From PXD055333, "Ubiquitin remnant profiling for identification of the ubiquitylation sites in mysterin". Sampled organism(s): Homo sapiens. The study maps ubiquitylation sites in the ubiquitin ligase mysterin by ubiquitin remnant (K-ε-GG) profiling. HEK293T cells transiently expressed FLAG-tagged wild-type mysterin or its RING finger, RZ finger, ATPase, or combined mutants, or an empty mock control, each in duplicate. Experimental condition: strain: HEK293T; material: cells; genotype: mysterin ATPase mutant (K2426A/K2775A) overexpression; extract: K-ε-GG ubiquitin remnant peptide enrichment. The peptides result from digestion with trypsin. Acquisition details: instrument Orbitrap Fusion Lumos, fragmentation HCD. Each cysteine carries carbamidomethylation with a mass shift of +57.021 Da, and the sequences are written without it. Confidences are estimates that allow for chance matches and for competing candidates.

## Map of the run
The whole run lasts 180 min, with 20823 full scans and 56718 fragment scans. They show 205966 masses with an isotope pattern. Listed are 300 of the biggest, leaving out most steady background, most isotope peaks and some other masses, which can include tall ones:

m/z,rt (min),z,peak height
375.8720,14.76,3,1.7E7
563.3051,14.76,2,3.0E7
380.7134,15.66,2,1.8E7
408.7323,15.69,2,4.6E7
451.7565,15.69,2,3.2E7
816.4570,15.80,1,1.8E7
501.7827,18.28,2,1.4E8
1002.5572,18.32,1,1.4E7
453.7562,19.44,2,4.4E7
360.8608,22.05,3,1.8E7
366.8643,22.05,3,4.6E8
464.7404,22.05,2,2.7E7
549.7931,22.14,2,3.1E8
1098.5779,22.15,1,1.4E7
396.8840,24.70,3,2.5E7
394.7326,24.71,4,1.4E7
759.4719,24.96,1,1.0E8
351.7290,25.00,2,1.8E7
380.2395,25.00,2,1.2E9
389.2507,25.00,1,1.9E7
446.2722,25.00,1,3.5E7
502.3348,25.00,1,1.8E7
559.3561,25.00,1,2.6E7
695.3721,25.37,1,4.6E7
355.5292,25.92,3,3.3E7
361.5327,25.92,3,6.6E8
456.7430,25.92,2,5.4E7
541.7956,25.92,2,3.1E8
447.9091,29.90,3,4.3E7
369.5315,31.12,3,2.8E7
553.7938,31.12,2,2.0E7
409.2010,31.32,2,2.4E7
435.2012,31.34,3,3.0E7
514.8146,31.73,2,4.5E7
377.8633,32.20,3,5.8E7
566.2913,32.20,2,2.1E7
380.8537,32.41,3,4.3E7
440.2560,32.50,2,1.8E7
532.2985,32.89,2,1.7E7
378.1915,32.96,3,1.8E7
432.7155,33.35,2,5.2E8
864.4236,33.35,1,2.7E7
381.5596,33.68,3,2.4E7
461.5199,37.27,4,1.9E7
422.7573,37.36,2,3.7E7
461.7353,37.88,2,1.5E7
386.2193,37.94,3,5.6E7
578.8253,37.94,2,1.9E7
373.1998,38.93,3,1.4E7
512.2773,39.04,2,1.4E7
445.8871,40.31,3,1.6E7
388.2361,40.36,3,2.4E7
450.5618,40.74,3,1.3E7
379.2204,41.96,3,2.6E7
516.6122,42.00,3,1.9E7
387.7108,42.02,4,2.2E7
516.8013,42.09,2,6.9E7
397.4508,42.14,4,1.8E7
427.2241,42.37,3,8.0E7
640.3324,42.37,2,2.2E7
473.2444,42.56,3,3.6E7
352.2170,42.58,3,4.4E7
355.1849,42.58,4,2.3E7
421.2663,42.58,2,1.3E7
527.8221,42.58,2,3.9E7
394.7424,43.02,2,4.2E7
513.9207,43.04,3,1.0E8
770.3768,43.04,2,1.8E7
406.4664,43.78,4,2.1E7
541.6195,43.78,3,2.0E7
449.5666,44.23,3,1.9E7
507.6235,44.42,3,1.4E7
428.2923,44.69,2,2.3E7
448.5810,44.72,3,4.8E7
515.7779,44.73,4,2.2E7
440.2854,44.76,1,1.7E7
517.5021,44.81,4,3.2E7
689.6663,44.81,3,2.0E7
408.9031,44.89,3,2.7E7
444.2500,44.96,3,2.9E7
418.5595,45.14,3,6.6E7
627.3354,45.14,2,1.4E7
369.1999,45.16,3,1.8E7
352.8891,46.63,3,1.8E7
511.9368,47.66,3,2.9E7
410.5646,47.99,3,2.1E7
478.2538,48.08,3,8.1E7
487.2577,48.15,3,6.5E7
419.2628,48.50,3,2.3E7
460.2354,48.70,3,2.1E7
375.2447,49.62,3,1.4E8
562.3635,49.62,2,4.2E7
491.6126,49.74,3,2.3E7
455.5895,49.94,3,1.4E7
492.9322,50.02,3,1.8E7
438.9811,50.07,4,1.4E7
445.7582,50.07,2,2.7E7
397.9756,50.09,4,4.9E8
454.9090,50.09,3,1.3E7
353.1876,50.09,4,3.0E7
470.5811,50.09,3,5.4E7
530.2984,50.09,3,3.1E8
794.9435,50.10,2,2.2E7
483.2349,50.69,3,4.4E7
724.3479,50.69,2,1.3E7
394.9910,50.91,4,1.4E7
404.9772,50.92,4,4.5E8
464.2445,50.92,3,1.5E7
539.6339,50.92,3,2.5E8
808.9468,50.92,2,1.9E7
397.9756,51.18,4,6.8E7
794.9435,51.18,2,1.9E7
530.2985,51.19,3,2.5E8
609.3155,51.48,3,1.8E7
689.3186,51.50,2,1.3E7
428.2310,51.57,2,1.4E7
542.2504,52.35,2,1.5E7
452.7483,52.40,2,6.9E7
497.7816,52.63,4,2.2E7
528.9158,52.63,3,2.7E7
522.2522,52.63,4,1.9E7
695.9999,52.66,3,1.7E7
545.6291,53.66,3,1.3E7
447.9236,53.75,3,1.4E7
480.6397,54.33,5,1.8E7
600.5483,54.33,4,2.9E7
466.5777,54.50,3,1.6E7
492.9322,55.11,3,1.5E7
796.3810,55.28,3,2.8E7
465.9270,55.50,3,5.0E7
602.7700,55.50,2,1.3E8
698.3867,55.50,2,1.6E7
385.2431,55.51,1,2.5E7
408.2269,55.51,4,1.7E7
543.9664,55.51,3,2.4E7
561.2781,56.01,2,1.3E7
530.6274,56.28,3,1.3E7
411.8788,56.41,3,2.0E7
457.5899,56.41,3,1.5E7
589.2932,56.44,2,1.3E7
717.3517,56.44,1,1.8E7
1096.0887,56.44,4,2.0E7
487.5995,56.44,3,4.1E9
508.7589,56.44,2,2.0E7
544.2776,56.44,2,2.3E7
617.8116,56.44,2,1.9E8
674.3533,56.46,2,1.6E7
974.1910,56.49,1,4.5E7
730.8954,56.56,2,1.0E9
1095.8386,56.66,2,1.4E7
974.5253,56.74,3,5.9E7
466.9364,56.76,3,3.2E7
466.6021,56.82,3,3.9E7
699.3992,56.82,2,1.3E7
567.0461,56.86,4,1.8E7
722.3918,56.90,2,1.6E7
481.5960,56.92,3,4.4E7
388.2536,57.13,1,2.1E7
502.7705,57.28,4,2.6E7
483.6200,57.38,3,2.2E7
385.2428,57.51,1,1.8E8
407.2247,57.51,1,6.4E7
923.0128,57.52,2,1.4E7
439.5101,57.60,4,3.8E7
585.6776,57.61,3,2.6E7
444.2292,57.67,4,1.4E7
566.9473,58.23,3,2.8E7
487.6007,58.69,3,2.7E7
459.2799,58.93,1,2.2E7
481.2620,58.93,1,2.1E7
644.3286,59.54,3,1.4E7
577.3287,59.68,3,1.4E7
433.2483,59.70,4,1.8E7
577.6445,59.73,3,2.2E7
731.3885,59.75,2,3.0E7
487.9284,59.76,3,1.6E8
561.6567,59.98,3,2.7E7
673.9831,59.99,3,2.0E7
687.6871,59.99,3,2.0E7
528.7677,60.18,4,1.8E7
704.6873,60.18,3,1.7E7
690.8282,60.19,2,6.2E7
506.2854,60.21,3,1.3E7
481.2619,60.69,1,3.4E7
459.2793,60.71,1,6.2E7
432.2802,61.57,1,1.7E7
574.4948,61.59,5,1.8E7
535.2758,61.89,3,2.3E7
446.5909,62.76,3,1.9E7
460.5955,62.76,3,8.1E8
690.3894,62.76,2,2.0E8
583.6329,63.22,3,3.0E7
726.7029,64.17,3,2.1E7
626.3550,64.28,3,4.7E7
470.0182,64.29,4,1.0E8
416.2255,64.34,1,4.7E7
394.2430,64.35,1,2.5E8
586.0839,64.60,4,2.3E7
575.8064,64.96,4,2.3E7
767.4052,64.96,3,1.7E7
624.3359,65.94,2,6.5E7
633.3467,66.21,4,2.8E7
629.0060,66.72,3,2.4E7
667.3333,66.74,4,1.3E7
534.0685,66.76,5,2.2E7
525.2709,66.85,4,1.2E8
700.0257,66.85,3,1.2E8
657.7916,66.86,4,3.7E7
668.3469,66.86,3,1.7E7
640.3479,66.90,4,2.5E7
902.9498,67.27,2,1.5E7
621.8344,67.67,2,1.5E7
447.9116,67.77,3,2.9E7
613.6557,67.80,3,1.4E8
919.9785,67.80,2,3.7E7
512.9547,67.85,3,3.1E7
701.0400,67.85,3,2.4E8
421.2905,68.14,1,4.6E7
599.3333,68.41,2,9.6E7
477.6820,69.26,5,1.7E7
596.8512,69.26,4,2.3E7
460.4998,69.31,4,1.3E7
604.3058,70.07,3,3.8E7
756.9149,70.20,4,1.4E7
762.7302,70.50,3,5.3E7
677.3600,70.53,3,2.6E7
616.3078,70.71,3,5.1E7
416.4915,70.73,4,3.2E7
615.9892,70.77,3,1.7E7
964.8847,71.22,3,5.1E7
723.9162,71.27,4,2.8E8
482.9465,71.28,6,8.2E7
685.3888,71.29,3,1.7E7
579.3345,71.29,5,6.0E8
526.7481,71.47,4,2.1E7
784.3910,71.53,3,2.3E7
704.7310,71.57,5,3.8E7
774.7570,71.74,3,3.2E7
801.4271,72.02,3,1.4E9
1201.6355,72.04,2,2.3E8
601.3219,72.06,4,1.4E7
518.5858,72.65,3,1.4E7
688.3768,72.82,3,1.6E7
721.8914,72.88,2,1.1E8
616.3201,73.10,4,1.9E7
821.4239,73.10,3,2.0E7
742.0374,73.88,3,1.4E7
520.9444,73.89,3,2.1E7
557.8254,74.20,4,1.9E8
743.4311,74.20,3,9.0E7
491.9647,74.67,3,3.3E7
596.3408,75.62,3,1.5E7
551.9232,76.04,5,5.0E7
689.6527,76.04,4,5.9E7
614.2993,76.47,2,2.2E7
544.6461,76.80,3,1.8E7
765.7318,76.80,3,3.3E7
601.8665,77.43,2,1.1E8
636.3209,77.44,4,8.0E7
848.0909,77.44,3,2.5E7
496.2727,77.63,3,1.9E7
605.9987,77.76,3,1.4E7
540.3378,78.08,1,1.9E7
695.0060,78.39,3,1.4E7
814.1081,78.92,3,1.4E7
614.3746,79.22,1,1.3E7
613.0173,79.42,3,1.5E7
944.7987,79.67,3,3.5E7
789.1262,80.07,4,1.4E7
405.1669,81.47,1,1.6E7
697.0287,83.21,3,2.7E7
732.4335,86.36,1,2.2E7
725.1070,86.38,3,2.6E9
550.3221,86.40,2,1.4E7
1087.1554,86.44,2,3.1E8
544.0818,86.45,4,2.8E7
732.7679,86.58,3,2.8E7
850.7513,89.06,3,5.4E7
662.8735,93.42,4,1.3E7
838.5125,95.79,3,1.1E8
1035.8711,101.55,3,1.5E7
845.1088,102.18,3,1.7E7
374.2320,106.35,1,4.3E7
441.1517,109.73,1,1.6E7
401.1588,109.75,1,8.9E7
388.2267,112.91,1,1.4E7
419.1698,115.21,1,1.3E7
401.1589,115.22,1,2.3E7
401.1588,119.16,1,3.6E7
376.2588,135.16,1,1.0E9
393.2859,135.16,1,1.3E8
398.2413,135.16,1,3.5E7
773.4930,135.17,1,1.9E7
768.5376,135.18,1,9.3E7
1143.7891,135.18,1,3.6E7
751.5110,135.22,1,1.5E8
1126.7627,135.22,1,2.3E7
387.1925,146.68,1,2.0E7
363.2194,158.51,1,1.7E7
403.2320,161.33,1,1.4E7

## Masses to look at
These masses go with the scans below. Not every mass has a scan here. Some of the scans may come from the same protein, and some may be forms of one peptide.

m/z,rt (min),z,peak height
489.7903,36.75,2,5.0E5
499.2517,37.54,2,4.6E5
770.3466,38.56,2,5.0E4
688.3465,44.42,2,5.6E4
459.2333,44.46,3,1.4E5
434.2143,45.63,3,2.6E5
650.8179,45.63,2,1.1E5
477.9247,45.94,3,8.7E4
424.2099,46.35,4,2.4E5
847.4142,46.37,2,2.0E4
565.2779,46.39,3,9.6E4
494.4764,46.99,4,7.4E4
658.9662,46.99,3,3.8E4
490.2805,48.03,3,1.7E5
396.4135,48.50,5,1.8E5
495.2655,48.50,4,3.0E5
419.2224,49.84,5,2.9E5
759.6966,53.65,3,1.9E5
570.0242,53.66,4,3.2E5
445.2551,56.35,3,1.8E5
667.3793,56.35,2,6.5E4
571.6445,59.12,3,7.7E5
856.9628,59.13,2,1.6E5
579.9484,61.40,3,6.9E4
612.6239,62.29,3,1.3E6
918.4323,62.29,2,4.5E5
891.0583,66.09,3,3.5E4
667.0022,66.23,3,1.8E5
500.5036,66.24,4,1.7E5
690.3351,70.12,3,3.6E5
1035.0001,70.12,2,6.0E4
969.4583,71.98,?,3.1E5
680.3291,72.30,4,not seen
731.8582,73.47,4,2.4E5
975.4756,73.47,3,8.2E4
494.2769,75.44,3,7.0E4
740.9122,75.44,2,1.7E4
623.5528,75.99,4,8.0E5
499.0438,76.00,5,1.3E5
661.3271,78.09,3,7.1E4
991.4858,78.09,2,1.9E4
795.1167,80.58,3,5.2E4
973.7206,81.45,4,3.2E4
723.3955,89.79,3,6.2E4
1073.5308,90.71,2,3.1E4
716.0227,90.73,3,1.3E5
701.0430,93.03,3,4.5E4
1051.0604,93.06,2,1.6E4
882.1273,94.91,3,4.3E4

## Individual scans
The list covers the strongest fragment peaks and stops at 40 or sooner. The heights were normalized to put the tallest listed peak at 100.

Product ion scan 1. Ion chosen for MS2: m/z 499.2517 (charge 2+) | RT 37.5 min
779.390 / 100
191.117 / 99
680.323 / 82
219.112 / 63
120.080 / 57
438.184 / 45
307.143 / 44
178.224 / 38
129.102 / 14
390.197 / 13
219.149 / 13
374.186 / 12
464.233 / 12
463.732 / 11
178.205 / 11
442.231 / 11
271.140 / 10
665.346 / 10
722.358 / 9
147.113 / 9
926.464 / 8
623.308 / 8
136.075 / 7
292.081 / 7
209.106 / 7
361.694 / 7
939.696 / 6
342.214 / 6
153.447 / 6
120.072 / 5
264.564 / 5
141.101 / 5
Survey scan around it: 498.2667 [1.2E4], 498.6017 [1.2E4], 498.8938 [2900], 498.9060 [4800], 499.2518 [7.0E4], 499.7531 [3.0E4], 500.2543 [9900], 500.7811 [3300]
Peak labels:
* 147.113 = y1 +K
* 307.143 = y2 +C
* 438.184 = y3 +M
* 680.323 = y4 +K[+114.0429]
* 779.390 = y5 +V
* 390.197 = y5 2+
* 926.464 = y6 +F
* 463.732 = y6 2+
* 219.112 = b2 +AF
* 129.102 = y1-H2O
* 191.117 = a2
* 342.214 = int. VK[+114.0429]
* 374.186 = int. K[+114.0429]M
* 120.080 = imm F
* 464.233 = y6 2+ iso1
Sequence: AFVK[+114.0429]MCK
P(correct): 99%
Runners-up: n/a

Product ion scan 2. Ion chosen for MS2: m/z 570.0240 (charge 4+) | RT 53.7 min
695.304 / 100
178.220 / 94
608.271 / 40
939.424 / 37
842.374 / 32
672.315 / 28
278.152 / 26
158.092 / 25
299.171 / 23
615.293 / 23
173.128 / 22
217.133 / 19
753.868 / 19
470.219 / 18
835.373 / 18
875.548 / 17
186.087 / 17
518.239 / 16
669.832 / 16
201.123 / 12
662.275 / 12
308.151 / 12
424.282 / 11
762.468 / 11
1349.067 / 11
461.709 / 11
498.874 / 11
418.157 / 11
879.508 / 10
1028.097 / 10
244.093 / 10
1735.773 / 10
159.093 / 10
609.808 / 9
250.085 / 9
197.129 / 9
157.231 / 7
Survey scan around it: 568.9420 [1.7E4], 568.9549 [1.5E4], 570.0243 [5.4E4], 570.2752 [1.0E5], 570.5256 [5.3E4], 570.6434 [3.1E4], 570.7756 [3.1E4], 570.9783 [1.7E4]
Peak labels:
* 278.152 = y2 +MK
* 608.271 = y5 +SQD
* 695.304 = y6 +S
* 842.374 = y7 +F
* 939.424 = y8 +P
* 470.219 = y8 2+
* 186.087 = b2 +NA
* 299.171 = b3 +L
* 669.832 = b11 2+
* 158.092 = a2
* 244.093 = int. QD
* 418.157 = int. SSQD
* 662.275 = int. PFSSQD
Sequence: NALIHK[+114.0429]SSVNCPFSSQDMK
P(correct): 90%
Runners-up: n/a

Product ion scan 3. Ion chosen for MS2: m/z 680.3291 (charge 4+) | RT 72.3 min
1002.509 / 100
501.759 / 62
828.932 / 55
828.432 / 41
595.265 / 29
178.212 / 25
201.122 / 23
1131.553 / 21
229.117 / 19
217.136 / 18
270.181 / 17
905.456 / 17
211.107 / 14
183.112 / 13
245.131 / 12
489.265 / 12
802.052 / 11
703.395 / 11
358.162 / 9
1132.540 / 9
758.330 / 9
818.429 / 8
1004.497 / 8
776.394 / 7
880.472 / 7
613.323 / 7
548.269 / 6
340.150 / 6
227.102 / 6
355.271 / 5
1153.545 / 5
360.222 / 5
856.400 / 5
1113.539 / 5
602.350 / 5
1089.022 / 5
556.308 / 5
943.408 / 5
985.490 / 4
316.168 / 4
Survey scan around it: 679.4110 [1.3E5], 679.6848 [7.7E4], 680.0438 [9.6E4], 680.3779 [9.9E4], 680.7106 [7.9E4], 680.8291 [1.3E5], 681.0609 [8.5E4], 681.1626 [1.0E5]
Peak labels:
* 595.265 = y4
* 758.330 = y5 +Y
* 943.408 = y7 +NA
* 1089.022 = y17 2+
* 1153.545 = y18 2+ +E
* 245.131 = b2 +ML
* 316.168 = b3 +A
* 217.136 = a2
Sequence: MLAPEGALNIHEK[+114.0429]AWNAYPYCR
P(correct): 90%
Runners-up: n/a

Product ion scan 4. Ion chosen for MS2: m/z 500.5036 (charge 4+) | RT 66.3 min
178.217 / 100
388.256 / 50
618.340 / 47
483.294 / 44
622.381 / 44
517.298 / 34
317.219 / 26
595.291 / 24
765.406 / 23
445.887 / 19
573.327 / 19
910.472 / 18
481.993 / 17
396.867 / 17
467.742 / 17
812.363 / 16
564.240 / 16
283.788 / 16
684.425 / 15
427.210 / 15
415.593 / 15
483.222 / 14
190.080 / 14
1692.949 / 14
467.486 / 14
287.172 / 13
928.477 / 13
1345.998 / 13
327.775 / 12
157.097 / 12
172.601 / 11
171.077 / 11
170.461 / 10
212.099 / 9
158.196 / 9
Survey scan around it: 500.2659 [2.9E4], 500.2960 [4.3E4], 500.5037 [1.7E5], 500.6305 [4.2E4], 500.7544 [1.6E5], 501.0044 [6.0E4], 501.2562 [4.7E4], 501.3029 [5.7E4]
Peak labels:
* 317.219 = y3 +GLK
* 388.256 = y4 +A
* 517.298 = y5 +E
* 618.340 = y6 +T
* 765.406 = y7 +F
* 928.477 = y8 +Y
* 910.472 = y8-H2O
* 564.240 = b5-NH3
* 812.363 = b7-NH3
* 287.172 = a3
Sequence: QSVEHFTK[+114.0429]YFTEAGLK
P(correct): 90%
Runners-up: n/a

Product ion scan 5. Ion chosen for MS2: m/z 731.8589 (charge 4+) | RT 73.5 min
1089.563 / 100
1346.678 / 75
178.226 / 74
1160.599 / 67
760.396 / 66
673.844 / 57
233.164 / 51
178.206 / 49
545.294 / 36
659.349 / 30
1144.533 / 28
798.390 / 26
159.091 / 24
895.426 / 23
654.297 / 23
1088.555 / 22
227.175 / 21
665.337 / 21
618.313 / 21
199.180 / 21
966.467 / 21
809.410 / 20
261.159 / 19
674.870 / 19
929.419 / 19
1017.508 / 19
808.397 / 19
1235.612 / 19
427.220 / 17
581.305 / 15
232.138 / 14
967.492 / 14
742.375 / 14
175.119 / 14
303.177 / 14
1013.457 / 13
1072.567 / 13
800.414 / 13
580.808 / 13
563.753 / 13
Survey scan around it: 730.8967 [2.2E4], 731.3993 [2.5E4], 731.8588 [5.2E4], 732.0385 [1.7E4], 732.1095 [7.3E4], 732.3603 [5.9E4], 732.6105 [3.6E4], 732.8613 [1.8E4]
Peak labels:
* 175.119 = y1 +R
* 303.177 = y2 +Q
* 545.294 = y4 +LE
* 659.349 = y5 +N
* 760.396 = y6 +T
* 1089.563 = y8 +SK[+114.0429]
* 1160.599 = y9 +A
* 580.808 = y9 2+
* 1346.678 = y10 +W
* 673.844 = y10 2+
* 809.410 = y13 2+ +ATV
* 261.159 = b2 +LF
* 798.390 = b7
* 929.419 = b8 +M
* 1144.533 = b10 +TN
* 654.297 = b11 2+ +Y
* 742.375 = y6-H2O
* 665.337 = y10-NH3 2+
* 800.414 = y13-H2O 2+
* 1013.457 = b9-NH3
* 563.753 = b10-H2O 2+
* 233.164 = a2
* 159.091 = imm W
* 581.305 = y9 2+ iso1
Sequence: LFTAHNNMTNYATVWASK[+114.0429]TNLEQR
P(correct): 99%
Runners-up: n/a

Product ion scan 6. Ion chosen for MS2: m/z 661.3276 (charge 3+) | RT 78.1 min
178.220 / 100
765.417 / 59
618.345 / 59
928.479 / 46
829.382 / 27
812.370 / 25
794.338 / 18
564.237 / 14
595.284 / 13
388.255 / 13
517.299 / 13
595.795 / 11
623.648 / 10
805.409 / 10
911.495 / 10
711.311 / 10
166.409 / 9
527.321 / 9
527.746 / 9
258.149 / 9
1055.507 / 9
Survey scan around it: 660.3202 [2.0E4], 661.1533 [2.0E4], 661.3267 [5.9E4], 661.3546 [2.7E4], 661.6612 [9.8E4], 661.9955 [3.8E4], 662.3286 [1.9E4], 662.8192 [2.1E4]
Against scan 4, this peptide measures about 17.02 Da lighter. Recurring here: that scan's y4, y5, y6, y7 and y8.
Peak labels:
* 388.255 = y4
* 517.299 = y5 +E
* 618.345 = y6 +T
* 765.417 = y7 +F
* 928.479 = y8 +Y
* 564.237 = b5
* 711.311 = b6 +F
* 812.370 = b7 +T
* 527.746 = b8 2+ +K[+114.0429]
* 794.338 = b7-H2O
Sequence: [-17.0265]-QSVEHFTK[+114.0429]YFTEAGLK
P(correct): 99%
Runners-up: n/a

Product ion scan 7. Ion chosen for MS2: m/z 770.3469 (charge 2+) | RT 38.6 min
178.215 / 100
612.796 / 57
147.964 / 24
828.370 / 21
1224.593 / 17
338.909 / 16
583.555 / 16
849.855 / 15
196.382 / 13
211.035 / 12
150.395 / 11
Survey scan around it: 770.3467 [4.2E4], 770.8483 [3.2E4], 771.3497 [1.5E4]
Peak labels:
* 828.370 = y7
* 1224.593 = y10 +PGK[+114.0429]
* 612.796 = y10 2+
Sequence: GEEPGK[+114.0429]SCGYSVR
P(correct): 60%
Runners-up: n/a

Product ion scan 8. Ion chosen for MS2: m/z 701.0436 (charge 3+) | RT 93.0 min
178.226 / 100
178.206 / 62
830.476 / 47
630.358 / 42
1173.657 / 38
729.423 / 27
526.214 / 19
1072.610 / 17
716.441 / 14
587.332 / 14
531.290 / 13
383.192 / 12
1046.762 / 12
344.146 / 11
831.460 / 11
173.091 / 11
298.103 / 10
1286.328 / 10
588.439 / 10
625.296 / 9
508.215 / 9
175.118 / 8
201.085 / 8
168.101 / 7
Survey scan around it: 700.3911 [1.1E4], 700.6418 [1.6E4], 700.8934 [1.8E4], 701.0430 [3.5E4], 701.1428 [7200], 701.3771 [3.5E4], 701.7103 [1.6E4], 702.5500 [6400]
Peak labels:
* 175.118 = y1 +R
* 531.290 = y4 +ENI
* 630.358 = y5 +V
* 729.423 = y6 +V
* 830.476 = y7 +T
* 1072.610 = y8 +K[+114.0429]
* 1173.657 = y9 +T
* 587.332 = y9 2+
* 201.085 = b2 +EA
* 298.103 = b3-H2O
* 526.214 = b5-H2O
* 173.091 = a2
* 344.146 = int. DLD
Sequence: EADLDVATITK[+114.0429]TVVENIR
P(correct): 90%
Runners-up: n/a

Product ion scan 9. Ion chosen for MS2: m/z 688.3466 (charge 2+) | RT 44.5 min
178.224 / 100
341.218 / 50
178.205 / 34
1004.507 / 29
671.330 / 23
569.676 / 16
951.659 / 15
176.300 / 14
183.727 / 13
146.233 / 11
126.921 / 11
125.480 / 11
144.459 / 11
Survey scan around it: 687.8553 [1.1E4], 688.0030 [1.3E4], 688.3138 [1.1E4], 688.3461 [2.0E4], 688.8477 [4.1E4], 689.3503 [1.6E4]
Peak labels:
* 341.218 = y3 +PPK
* 671.330 = y6 +NTD
* 1004.507 = y9 +YGI
Sequence: EK[+114.0429]YGINTDPPK
P(correct): 90%
Runners-up: n/a

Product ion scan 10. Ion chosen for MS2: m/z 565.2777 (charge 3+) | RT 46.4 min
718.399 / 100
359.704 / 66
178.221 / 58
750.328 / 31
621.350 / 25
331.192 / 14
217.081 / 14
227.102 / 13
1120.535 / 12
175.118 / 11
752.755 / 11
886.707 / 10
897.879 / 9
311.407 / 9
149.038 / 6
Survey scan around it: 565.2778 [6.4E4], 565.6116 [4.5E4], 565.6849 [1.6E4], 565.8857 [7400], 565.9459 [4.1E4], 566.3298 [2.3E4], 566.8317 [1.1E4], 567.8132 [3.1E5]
Peak labels:
* 175.118 = y1 +R
* 621.350 = y4 +GFK[+114.0429]
* 718.399 = y5 +P
* 359.704 = y5 2+
* 217.081 = b2 +TD
* 750.328 = b6
* 227.102 = int. EP
Sequence: TDFKEEPEPGFK[+114.0429]R
P(correct): 90%
Runners-up: n/a

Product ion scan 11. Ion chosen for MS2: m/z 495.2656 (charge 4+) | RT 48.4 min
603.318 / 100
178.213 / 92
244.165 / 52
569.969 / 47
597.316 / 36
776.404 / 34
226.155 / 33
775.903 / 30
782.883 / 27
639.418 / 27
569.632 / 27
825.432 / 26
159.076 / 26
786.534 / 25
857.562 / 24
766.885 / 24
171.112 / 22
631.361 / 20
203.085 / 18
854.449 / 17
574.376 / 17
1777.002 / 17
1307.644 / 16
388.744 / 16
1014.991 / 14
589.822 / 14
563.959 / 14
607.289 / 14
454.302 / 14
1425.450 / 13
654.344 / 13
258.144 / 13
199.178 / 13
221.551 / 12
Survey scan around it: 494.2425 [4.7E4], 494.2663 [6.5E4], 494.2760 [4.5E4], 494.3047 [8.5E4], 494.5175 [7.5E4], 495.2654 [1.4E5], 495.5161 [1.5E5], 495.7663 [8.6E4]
Peak labels:
* 244.165 = y2 +PK
* 454.302 = y4 +PL
* 639.418 = y6 +GK
* 388.744 = y7 2+ +H
* 589.822 = y10 2+ +ESW
* 775.903 = y13 2+ +EDK
* 825.432 = y14 2+ +V
* 569.632 = y15 3+ +G
* 603.318 = y16 3+ +T
* 171.112 = b2 +GI
* 226.155 = y2-H2O
* 766.885 = y13-H2O 2+
* 258.144 = int. TGV
* 569.969 = y15 3+ iso1
* 776.404 = y13 2+ iso1
Sequence: GITGVEDKESWHGKPLPK
P(correct): 99%
Runners-up: n/a

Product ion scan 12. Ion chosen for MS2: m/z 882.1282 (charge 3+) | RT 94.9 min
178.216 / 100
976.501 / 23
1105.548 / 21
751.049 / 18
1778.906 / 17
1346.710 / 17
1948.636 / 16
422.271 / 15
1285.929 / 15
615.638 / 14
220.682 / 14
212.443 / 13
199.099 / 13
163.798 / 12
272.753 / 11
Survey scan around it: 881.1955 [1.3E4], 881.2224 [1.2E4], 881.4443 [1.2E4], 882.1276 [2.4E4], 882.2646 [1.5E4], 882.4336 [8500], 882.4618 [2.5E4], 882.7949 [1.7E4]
Peak labels:
* 976.501 = y7
* 1105.548 = y8 +E
* 1346.710 = y10 +QL
Sequence: EDQLGLSLLSLEQLESEETLK[+114.0429]R
P(correct): 60%
Runners-up: n/a

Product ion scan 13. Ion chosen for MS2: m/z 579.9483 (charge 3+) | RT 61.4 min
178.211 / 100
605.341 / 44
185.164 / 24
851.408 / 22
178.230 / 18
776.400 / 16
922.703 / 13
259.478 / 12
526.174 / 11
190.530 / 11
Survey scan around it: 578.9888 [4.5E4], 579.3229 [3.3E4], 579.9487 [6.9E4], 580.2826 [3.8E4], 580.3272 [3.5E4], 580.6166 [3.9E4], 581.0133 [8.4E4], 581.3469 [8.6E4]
Peak labels:
* 605.341 = y5
* 851.408 = y7 +MD
* 185.164 = a2
Sequence: LVMEDGK[+114.0429]MDPVAYR
P(correct): 60%
Runners-up: n/a

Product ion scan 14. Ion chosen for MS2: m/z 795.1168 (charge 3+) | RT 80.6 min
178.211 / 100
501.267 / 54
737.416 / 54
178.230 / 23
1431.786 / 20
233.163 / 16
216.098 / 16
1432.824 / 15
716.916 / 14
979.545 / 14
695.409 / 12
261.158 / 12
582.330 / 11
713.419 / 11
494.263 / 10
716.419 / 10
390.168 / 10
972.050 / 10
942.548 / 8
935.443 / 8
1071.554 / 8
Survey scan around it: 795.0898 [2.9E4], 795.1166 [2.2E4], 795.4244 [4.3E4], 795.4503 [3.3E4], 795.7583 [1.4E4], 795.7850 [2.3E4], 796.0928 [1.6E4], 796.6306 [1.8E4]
Peak labels:
* 501.267 = y4
* 713.419 = y6 +LV
* 261.158 = b2 +FL
* 582.330 = y5-H2O
* 695.409 = y6-H2O
* 233.163 = a2
Sequence: FLSAVLAAQK[+114.0429]AQSQLLVPEQK
P(correct): 60%
Runners-up: n/a

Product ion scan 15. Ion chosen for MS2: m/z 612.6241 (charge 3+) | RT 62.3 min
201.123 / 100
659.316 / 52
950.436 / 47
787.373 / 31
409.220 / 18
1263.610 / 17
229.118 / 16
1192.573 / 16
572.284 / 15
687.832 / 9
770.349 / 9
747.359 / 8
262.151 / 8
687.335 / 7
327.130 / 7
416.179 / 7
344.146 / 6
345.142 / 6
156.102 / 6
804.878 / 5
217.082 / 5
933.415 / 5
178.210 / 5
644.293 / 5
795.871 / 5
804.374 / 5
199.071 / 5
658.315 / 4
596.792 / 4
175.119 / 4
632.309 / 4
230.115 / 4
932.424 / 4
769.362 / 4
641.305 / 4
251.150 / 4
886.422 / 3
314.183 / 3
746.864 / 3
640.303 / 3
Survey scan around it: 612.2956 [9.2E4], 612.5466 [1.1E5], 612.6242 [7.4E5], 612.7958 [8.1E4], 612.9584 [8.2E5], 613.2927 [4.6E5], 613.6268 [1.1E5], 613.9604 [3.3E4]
Peak labels:
* 175.119 = y1 +R
* 262.151 = y2 +S
* 409.220 = y3 +F
* 572.284 = y4 +Y
* 659.316 = y5 +S
* 787.373 = y6 +Q
* 950.436 = y7 +Y
* 1192.573 = y8 +K[+114.0429]
* 596.792 = y8 2+
* 1263.610 = y9 +A
* 632.309 = y9 2+
* 746.864 = y11 2+ +TQ
* 804.374 = y12 2+ +D
* 229.118 = b2 +DI
* 344.146 = b3 +D
* 644.293 = b6 +TQA
* 886.422 = b7 +K[+114.0429]
* 641.305 = y5-H2O
* 769.362 = y6-H2O
* 770.349 = y6-NH3
* 932.424 = y7-H2O
* 933.415 = y7-NH3
* 687.335 = y10-H2O 2+
* 687.832 = y10-NH3 2+
* 795.871 = y12-NH3 2+
* 201.123 = a2
* 199.071 = int. DT-H2O
* 217.082 = int. DT
* 230.115 = int. TQ
* 314.183 = int. AK[+114.0429]
* 327.130 = int. DTQ-H2O
* 345.142 = int. DTQ
* 416.179 = int. DTQA
* 804.878 = y12 2+ iso1
Sequence: DIDTQAK[+114.0429]YQSYFSR
P(correct): 99%
Runners-up: n/a

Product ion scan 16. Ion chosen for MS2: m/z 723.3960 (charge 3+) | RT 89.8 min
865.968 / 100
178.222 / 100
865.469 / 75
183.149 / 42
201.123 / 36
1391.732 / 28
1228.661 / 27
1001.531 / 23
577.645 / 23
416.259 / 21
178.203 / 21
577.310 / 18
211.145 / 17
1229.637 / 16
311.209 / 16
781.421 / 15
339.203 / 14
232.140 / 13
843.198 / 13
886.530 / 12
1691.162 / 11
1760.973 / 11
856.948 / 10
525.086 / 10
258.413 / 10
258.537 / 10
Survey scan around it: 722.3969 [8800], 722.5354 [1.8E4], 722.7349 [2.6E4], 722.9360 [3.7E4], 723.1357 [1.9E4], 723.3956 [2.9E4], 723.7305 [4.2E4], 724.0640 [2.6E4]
Peak labels:
* 232.140 = y2 +GR
* 416.259 = y4 +AL
* 1001.531 = y8
* 1228.661 = y10 +NL
* 1391.732 = y11 +Y
* 781.421 = y13 2+ +GI
* 865.469 = y15 2+ +PA
* 856.948 = y15-NH3 2+
* 201.123 = a2
* 339.203 = int. LPAG
* 865.968 = y15 2+ iso1
Sequence: EVPLPAGIYNLDDLK[+114.0429]ALGR
P(correct): 90%
Runners-up: n/a

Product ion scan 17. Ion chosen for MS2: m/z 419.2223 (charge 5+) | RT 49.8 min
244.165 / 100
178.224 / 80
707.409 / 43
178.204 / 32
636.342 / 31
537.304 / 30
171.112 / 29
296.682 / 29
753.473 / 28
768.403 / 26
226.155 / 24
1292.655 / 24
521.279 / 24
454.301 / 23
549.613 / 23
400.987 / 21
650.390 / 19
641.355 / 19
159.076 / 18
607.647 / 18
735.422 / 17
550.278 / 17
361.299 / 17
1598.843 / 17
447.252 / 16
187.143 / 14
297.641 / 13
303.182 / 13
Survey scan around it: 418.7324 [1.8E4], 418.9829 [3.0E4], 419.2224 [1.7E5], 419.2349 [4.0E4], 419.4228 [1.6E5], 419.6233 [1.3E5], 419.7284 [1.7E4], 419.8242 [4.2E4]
Relative to scan 11, the neutral mass is about 114.04 Da heavier. Recurring here: scan 11's b2, y2 and y4. Shifted by that mass, divided by the ion's charge: scan 11's y6 to 753.473, y15 3+ to 607.647.
Peak labels:
* 244.165 = y2 +PK
* 454.301 = y4 +PL
* 753.473 = y6 +GK[+114.0429]
* 1292.655 = y10
* 768.403 = y12 2+ +DK
* 607.647 = y15 3+ +GVE
* 171.112 = b2 +GI
* 226.155 = y2-H2O
Sequence: GITGVEDKESWHGK[+114.0429]PLPK
P(correct): 70%
Runners-up: GITGVEDK[+114.0429]ESWHGKPLPK (prob. 20%)
The fragments leave the site open.

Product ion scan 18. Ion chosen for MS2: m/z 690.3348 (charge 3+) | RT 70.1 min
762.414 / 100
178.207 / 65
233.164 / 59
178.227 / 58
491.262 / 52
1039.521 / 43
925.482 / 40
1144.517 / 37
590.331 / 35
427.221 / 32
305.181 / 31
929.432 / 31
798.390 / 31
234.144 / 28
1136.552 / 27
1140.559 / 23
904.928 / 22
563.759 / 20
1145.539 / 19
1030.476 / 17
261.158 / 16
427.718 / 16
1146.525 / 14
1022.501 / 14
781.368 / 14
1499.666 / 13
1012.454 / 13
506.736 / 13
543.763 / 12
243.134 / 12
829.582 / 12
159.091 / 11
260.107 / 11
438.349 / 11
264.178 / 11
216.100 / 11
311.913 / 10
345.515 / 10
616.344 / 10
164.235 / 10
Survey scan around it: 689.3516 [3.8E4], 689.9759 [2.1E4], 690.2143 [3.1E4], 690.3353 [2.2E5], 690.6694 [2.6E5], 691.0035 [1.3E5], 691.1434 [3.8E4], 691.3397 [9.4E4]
Compared with scan 5, this peptide measures about 855.42 Da lighter. Recurring here: scan 5's b2, b7, b8 and b10. Shifted by that mass: scan 5's y8 to 234.144 (y2 here), y9 to 305.181 (y3 here), y10 to 491.262 (y4 here).
Peak labels:
* 234.144 = y2 +SK
* 305.181 = y3 +A
* 491.262 = y4 +W
* 590.331 = y5 +V
* 762.414 = y7 +AT
* 925.482 = y8 +Y
* 1039.521 = y9 +N
* 1140.559 = y10 +T
* 904.928 = y16 2+
* 261.158 = b2 +LF
* 798.390 = b7
* 929.432 = b8 +M
* 1030.476 = b9 +T
* 1144.517 = b10 +N
* 1022.501 = y9-NH3
* 781.368 = b7-NH3
* 1012.454 = b9-H2O
* 506.736 = b9-H2O 2+
* 563.759 = b10-H2O 2+
* 233.164 = a2
* 216.100 = int. TN
* 159.091 = imm W
Sequence: LFTAHNNMTNYATVWASK
P(correct): 99%
Runners-up: n/a

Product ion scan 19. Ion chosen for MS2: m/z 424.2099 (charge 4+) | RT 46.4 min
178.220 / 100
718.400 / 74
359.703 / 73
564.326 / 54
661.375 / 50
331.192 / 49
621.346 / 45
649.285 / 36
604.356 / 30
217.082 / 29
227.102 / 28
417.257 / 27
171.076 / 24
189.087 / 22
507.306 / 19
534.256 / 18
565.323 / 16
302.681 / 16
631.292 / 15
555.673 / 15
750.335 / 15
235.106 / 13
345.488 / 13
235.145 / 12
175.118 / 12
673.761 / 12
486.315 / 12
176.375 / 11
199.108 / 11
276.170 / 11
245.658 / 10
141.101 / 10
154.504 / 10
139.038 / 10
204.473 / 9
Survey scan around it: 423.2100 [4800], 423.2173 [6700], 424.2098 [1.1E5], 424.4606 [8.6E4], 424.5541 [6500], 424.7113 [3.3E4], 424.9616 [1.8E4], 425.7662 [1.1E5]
Same neutral mass as scan 10, at another charge and at about the same time. The peaks in common include that scan's b2, b6, y1, y4, y5 and y5 2+.
Peak labels:
* 175.118 = y1 +R
* 417.257 = y2 +K[+114.0429]
* 564.326 = y3 +F
* 621.346 = y4 +G
* 718.400 = y5 +P
* 359.703 = y5 2+
* 217.082 = b2 +TD
* 750.335 = b6
* 189.087 = a2
* 534.256 = int. FKEE
Sequence: TDFKEEPEPGFK[+114.0429]R
P(correct): 99%
Runners-up: n/a

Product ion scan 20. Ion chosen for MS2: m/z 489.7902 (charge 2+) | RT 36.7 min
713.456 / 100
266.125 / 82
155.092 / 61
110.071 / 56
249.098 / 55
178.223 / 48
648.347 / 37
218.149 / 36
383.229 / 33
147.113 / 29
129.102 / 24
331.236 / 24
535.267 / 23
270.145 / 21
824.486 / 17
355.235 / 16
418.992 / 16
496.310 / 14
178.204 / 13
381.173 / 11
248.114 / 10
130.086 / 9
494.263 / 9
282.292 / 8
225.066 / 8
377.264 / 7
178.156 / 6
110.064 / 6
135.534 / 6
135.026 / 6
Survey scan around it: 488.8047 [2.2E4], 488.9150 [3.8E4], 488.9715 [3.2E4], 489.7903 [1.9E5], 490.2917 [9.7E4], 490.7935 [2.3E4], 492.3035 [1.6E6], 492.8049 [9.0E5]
Peak labels:
* 147.113 = y1 +K
* 218.149 = y2 +A
* 331.236 = y3 +I
* 713.456 = y7
* 266.125 = b2 +HQ
* 535.267 = b5 +PTA
* 648.347 = b6 +I
* 129.102 = y1-H2O
* 130.086 = y1-NH3
* 824.486 = y8-NH3
* 248.114 = b2-H2O
* 249.098 = b2-NH3
* 270.145 = int. PTA
* 383.229 = int. PTAI
* 496.310 = int. PTAII
* 110.071 = imm H
Sequence: HQPTAIIAK
P(correct): 99%
Runners-up: n/a

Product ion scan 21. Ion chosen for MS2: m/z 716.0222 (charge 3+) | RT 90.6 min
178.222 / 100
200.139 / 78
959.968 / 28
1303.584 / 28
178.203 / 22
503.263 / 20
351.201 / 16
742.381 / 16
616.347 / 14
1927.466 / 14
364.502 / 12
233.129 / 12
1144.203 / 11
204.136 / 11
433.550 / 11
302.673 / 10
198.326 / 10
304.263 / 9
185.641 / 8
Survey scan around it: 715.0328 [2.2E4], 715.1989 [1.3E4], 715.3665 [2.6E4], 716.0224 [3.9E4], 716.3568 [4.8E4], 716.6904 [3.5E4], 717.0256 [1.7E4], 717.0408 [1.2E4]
Peak labels:
* 204.136 = y2 +GK
* 351.201 = y3 +F
* 742.381 = y6 +YDI
* 1303.584 = y11
* 959.968 = y15 2+
* 200.139 = a2
* 503.263 = int. PYK[+114.0429]
* 616.347 = int. LPYK[+114.0429]
Sequence: NLPYK[+114.0429]ITAEEMYDIFGK
P(correct): 90%
Runners-up: n/a

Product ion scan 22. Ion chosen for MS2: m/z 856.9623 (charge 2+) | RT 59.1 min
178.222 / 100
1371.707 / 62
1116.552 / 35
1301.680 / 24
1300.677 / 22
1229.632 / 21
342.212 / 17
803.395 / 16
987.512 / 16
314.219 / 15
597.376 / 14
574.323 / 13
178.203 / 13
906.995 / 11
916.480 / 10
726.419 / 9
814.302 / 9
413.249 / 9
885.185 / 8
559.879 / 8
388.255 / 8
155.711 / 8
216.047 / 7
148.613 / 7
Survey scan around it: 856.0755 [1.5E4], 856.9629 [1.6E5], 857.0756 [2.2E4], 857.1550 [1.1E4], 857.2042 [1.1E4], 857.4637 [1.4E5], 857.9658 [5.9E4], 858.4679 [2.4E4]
Peak labels:
* 388.255 = y3 +LQK
* 574.323 = y5 +GE
* 803.395 = y7 +ND
* 916.480 = y8 +L
* 987.512 = y9 +A
* 1116.552 = y10 +E
* 1229.632 = y11 +I
* 1300.677 = y12 +A
* 1371.707 = y13 +A
* 342.212 = b2 +K[+114.0429]V
* 413.249 = b3 +A
* 597.376 = b5 +AI
* 726.419 = b6 +E
* 314.219 = a2
* 1301.680 = y12 iso1
Sequence: K[+114.0429]VAAIEALNDGELQK
P(correct): 99%
Runners-up: n/a

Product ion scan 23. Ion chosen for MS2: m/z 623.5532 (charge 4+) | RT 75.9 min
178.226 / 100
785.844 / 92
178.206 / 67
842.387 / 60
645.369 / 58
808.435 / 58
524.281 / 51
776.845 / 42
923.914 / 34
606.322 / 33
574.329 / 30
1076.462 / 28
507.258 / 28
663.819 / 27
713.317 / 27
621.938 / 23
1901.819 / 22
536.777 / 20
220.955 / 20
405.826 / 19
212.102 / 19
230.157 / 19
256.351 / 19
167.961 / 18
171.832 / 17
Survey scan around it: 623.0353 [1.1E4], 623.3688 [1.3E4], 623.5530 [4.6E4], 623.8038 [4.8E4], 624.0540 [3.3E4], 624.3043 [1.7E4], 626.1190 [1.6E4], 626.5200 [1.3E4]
Peak labels:
* 713.317 = y6
* 1076.462 = y9 +SEF
* 663.819 = y11 2+ +LH
* 785.844 = y13 2+ +ED
* 842.387 = y14 2+ +L
* 923.914 = y15 2+ +Y
* 574.329 = b4
* 645.369 = b5 +A
* 808.435 = b6 +Y
* 776.845 = y13-H2O 2+
Sequence: K[+114.0429]LAFAYLEDLHSEFDEQHGK
P(correct): 90%
Runners-up: n/a

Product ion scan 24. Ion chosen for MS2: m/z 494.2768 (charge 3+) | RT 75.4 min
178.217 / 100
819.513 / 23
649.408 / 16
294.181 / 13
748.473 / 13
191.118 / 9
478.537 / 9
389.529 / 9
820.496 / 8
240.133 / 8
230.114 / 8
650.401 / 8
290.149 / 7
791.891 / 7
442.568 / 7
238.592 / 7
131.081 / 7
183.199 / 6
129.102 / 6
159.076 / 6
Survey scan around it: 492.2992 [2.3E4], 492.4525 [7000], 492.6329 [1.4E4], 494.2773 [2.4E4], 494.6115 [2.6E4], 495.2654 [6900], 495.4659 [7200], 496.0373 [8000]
Peak labels:
* 294.181 = y2 +FK
* 649.408 = y4 +K[+114.0429]L
* 748.473 = y5 +V
* 819.513 = y6 +A
* 129.102 = y1-H2O
* 159.076 = a2
* 230.114 = int. SAA
* 290.149 = int. AAF
Sequence: EGVSAAFAVK[+114.0429]LFK
P(correct): 90%
Runners-up: n/a

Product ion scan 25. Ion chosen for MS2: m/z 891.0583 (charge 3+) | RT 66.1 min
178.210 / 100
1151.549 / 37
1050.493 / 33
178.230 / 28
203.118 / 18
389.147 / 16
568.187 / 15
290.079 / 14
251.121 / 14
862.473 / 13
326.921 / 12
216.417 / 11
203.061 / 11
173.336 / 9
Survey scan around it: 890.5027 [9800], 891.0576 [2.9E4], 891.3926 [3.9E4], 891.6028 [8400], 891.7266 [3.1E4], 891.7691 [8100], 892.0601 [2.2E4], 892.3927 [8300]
Peak labels:
* 1050.493 = y9
* 1151.549 = y10 +T
* 568.187 = b4
* 251.121 = a2
* 389.147 = int. CEV
Sequence: FMCEVQVEGYNYTGMGNSTNK[+114.0429]K
P(correct): 55%
Runners-up: n/a

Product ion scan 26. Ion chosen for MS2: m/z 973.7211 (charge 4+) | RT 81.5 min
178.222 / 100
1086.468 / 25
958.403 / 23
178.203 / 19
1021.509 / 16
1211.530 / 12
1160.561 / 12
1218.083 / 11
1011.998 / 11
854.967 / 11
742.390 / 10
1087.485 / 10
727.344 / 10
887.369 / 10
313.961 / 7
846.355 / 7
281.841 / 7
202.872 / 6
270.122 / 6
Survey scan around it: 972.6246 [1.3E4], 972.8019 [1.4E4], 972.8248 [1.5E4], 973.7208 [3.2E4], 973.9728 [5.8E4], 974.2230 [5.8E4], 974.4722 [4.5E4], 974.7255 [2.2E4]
Peak labels:
* 727.344 = y7
* 887.369 = y8 +C
* 958.403 = y9 +A
* 1086.468 = y11 +GA
* 1021.509 = b10
* 1160.561 = b22-H2O 2+
Sequence: ISSDLDGHPVPK[+114.0429]QAFTDVATGSLGQGLGAACGMAYTGK
P(correct): 60%
Runners-up: n/a

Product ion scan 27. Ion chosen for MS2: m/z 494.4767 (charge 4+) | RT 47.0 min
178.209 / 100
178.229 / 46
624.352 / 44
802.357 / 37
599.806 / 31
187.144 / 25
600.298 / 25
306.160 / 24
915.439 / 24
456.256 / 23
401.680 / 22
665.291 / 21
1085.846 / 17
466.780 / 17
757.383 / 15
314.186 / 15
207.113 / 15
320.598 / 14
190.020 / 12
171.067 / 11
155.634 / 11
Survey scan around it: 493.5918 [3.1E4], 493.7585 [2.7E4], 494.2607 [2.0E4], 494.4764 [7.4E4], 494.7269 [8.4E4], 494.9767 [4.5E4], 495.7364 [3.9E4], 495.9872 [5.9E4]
Peak labels:
* 306.160 = y2 +MR
* 665.291 = y5 +TEE
* 802.357 = y6 +H
* 401.680 = y6 2+
* 915.439 = y7 +L
* 599.806 = y10 2+ +PSV
Sequence: MCK[+114.0429]QDPSVLHTEEMR
P(correct): 90%
Runners-up: n/a

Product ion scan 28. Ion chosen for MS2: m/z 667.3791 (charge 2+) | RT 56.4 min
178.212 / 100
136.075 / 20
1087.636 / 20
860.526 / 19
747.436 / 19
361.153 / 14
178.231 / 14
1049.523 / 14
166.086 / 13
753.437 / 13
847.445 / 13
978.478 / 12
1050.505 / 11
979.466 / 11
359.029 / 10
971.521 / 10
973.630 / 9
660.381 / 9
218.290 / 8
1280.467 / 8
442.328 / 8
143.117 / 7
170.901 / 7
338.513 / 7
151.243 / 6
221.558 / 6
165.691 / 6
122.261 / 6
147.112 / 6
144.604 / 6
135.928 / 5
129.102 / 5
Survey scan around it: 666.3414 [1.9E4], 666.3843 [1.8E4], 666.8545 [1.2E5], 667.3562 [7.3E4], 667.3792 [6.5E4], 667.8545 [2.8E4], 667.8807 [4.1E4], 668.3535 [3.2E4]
Peak labels:
* 147.112 = y1 +K
* 747.436 = y6
* 860.526 = y7 +I
* 1087.636 = y9 +NL
* 361.153 = b3 +VM[+15.9949]N
* 129.102 = y1-H2O
Sequence: VM[+15.9949]NLISK[+114.0429]LSAK
P(correct): 98%
Runners-up: n/a

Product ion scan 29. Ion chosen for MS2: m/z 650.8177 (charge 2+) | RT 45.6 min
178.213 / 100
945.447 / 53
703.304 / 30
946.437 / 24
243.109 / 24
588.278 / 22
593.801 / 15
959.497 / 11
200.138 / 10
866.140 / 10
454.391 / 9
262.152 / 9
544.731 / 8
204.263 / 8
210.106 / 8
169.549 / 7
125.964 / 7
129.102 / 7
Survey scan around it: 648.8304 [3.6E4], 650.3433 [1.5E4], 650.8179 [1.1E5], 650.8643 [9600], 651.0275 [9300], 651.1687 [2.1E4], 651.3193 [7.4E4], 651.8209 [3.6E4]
Peak labels:
* 262.152 = y2 +SR
* 588.278 = y4 +YY
* 703.304 = y5 +D
* 945.447 = y6 +K[+114.0429]
* 243.109 = b3 +GAN
Sequence: GANLK[+114.0429]DYYSR
P(correct): 99%
Runners-up: n/a

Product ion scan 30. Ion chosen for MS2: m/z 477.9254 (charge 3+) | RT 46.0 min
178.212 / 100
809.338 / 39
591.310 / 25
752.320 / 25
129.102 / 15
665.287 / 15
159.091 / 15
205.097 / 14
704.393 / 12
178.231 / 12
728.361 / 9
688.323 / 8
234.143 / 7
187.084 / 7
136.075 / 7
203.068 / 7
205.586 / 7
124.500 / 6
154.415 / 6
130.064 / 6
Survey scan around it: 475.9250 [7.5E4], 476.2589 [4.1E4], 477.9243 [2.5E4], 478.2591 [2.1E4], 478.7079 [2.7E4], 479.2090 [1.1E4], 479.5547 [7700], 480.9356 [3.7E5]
Peak labels:
* 234.143 = y2 +SK
* 591.310 = y4 +DK[+114.0429]
* 704.393 = y5 +L
* 728.361 = b6
* 129.102 = y1-H2O
* 159.091 = imm W
Sequence: KGNLEWLDK[+114.0429]SK
P(correct): 90%
Runners-up: n/a

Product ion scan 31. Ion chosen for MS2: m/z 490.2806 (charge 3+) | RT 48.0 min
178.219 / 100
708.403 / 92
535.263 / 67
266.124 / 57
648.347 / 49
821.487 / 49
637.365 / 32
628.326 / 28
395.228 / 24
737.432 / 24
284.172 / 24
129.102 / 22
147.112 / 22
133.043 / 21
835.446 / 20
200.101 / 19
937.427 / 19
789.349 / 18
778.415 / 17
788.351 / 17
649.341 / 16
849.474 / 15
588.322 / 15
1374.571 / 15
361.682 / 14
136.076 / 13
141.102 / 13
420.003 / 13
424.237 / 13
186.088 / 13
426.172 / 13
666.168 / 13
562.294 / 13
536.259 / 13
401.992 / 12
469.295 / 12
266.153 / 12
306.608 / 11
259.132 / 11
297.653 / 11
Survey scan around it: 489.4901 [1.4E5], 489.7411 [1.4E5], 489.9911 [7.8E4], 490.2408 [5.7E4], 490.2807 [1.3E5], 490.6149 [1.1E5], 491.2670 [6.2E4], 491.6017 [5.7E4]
Relative to scan 20, the neutral mass is about 490.25 Da heavier. The peaks in common include scan 20's b2, b5, b6 and y1. Shifted by that mass: that scan's y2 to 708.403 (y5 here), y3 to 821.487 (y6 here).
Peak labels:
* 147.112 = y1 +K
* 395.228 = y3 +TF
* 637.365 = y4 +K[+114.0429]
* 708.403 = y5 +A
* 821.487 = y6 +I
* 266.124 = b2 +HQ
* 535.263 = b5 +PTA
* 648.347 = b6 +I
* 129.102 = y1-H2O
* 259.132 = b5-H2O 2+
* 562.294 = int. AK[+114.0429]TF
Sequence: HQPTAIIAK[+114.0429]TFK
P(correct): 99%
Runners-up: n/a

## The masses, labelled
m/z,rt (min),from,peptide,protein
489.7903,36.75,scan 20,HQPTAIIAK,TKT
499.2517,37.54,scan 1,AFVK[+114.0429]MCK,ST13 (or a close relative)
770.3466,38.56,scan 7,GEEPGK[+114.0429]SCGYSVR (uncertain),"DHX9, if the peptide is right"
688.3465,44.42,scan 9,EK[+114.0429]YGINTDPPK,SF3B6
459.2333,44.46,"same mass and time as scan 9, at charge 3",EK[+114.0429]YGINTDPPK,SF3B6
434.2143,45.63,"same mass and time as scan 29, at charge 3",GANLK[+114.0429]DYYSR,DHX9
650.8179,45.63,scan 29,GANLK[+114.0429]DYYSR,DHX9
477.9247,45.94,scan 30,KGNLEWLDK[+114.0429]SK,VPS25
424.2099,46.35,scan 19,TDFKEEPEPGFK[+114.0429]R,QARS1
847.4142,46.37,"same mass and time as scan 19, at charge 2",TDFKEEPEPGFK[+114.0429]R,QARS1
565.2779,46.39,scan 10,TDFKEEPEPGFK[+114.0429]R,QARS1
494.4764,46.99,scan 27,MCK[+114.0429]QDPSVLHTEEMR,ST13 (or a close relative)
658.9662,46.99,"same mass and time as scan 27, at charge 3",MCK[+114.0429]QDPSVLHTEEMR,ST13 (or a close relative)
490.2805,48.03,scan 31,HQPTAIIAK[+114.0429]TFK,TKT
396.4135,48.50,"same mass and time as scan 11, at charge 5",GITGVEDKESWHGKPLPK,TKT
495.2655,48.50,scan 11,GITGVEDKESWHGKPLPK,TKT
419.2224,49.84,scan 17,GITGVEDKESWHGK[+114.0429]PLPK (site uncertain),TKT
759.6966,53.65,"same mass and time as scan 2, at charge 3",NALIHK[+114.0429]SSVNCPFSSQDMK,DHX9
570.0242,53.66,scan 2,NALIHK[+114.0429]SSVNCPFSSQDMK,DHX9
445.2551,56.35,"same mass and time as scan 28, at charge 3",VM[+15.9949]NLISK[+114.0429]LSAK,ST13 (or a close relative)
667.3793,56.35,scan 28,VM[+15.9949]NLISK[+114.0429]LSAK,ST13 (or a close relative)
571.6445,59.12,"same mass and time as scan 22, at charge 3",K[+114.0429]VAAIEALNDGELQK,ST13 (or a close relative)
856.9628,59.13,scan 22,K[+114.0429]VAAIEALNDGELQK,ST13 (or a close relative)
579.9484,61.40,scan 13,LVMEDGK[+114.0429]MDPVAYR (uncertain),"QARS1, if the peptide is right"
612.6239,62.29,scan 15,DIDTQAK[+114.0429]YQSYFSR,MYSM1
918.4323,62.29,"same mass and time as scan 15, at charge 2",DIDTQAK[+114.0429]YQSYFSR,MYSM1
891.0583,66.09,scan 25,FMCEVQVEGYNYTGMGNSTNK[+114.0429]K (uncertain),"DHX9, if the peptide is right"
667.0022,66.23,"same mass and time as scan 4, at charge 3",QSVEHFTK[+114.0429]YFTEAGLK,BZW1
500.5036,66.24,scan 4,QSVEHFTK[+114.0429]YFTEAGLK,BZW1
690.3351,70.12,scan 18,LFTAHNNMTNYATVWASK,DHX9
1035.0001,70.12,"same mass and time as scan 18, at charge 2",LFTAHNNMTNYATVWASK,DHX9
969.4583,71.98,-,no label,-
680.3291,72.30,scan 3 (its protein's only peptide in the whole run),MLAPEGALNIHEK[+114.0429]AWNAYPYCR,PITPNA (rests on one peptide)
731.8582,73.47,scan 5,LFTAHNNMTNYATVWASK[+114.0429]TNLEQR,DHX9
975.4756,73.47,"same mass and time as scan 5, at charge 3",LFTAHNNMTNYATVWASK[+114.0429]TNLEQR,DHX9
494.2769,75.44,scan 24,EGVSAAFAVK[+114.0429]LFK,BZW1
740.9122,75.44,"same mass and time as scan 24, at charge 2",EGVSAAFAVK[+114.0429]LFK,BZW1
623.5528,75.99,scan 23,K[+114.0429]LAFAYLEDLHSEFDEQHGK,SEC22B
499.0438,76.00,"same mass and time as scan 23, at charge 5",K[+114.0429]LAFAYLEDLHSEFDEQHGK,SEC22B
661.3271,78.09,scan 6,[-17.0265]-QSVEHFTK[+114.0429]YFTEAGLK,BZW1
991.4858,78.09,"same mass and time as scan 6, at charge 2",[-17.0265]-QSVEHFTK[+114.0429]YFTEAGLK,BZW1
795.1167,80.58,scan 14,FLSAVLAAQK[+114.0429]AQSQLLVPEQK (uncertain),"OCRL, if the peptide is right"
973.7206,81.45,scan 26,ISSDLDGHPVPK[+114.0429]QAFTDVATGSLGQGLGAACGMAYTGK (uncertain),"TKT, if the peptide is right"
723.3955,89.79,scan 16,EVPLPAGIYNLDDLK[+114.0429]ALGR,ERCC2
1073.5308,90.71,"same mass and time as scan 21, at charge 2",NLPYK[+114.0429]ITAEEMYDIFGK,SF3B6
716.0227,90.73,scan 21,NLPYK[+114.0429]ITAEEMYDIFGK,SF3B6
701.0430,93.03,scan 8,EADLDVATITK[+114.0429]TVVENIR,NUP107
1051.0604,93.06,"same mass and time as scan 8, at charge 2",EADLDVATITK[+114.0429]TVVENIR,NUP107
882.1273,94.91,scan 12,EDQLGLSLLSLEQLESEETLK[+114.0429]R (uncertain),"ERCC2, if the peptide is right"

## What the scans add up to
- Scans 1, 22, 27 and 28: 4 peptides of Hsc70-interacting protein (ST13, P50502). These scans cover residues 11-29, 118-132 and 354-364 of its 369 residues. Each could also come from a close relative.
- Scans 2, 5, 18 and 29: 4 peptides of ATP-dependent RNA helicase A (DHX9, Q08211). These scans cover residues 142-151, 738-761 and 1019-1037 of its 1270 residues. Scans 7 and 25 may belong here too.
- Scans 4, 6 and 24: 2 peptides of eIF5-mimic protein 2 (BZW1, Q7L1Q6). These scans cover residues 179-191 and 224-239 of its 419 residues.
- Scans 9 and 21: 2 peptides of Splicing factor 3B subunit 6 (SF3B6, Q9Y3B4). These scans cover residues 25-41 and 115-125 of its 125 residues.
- Scans 11, 17, 20 and 31: 3 peptides of Transketolase (TKT, P29401). These scans cover residues 233-244 and 247-264 of its 623 residues. Scan 26 may belong here too.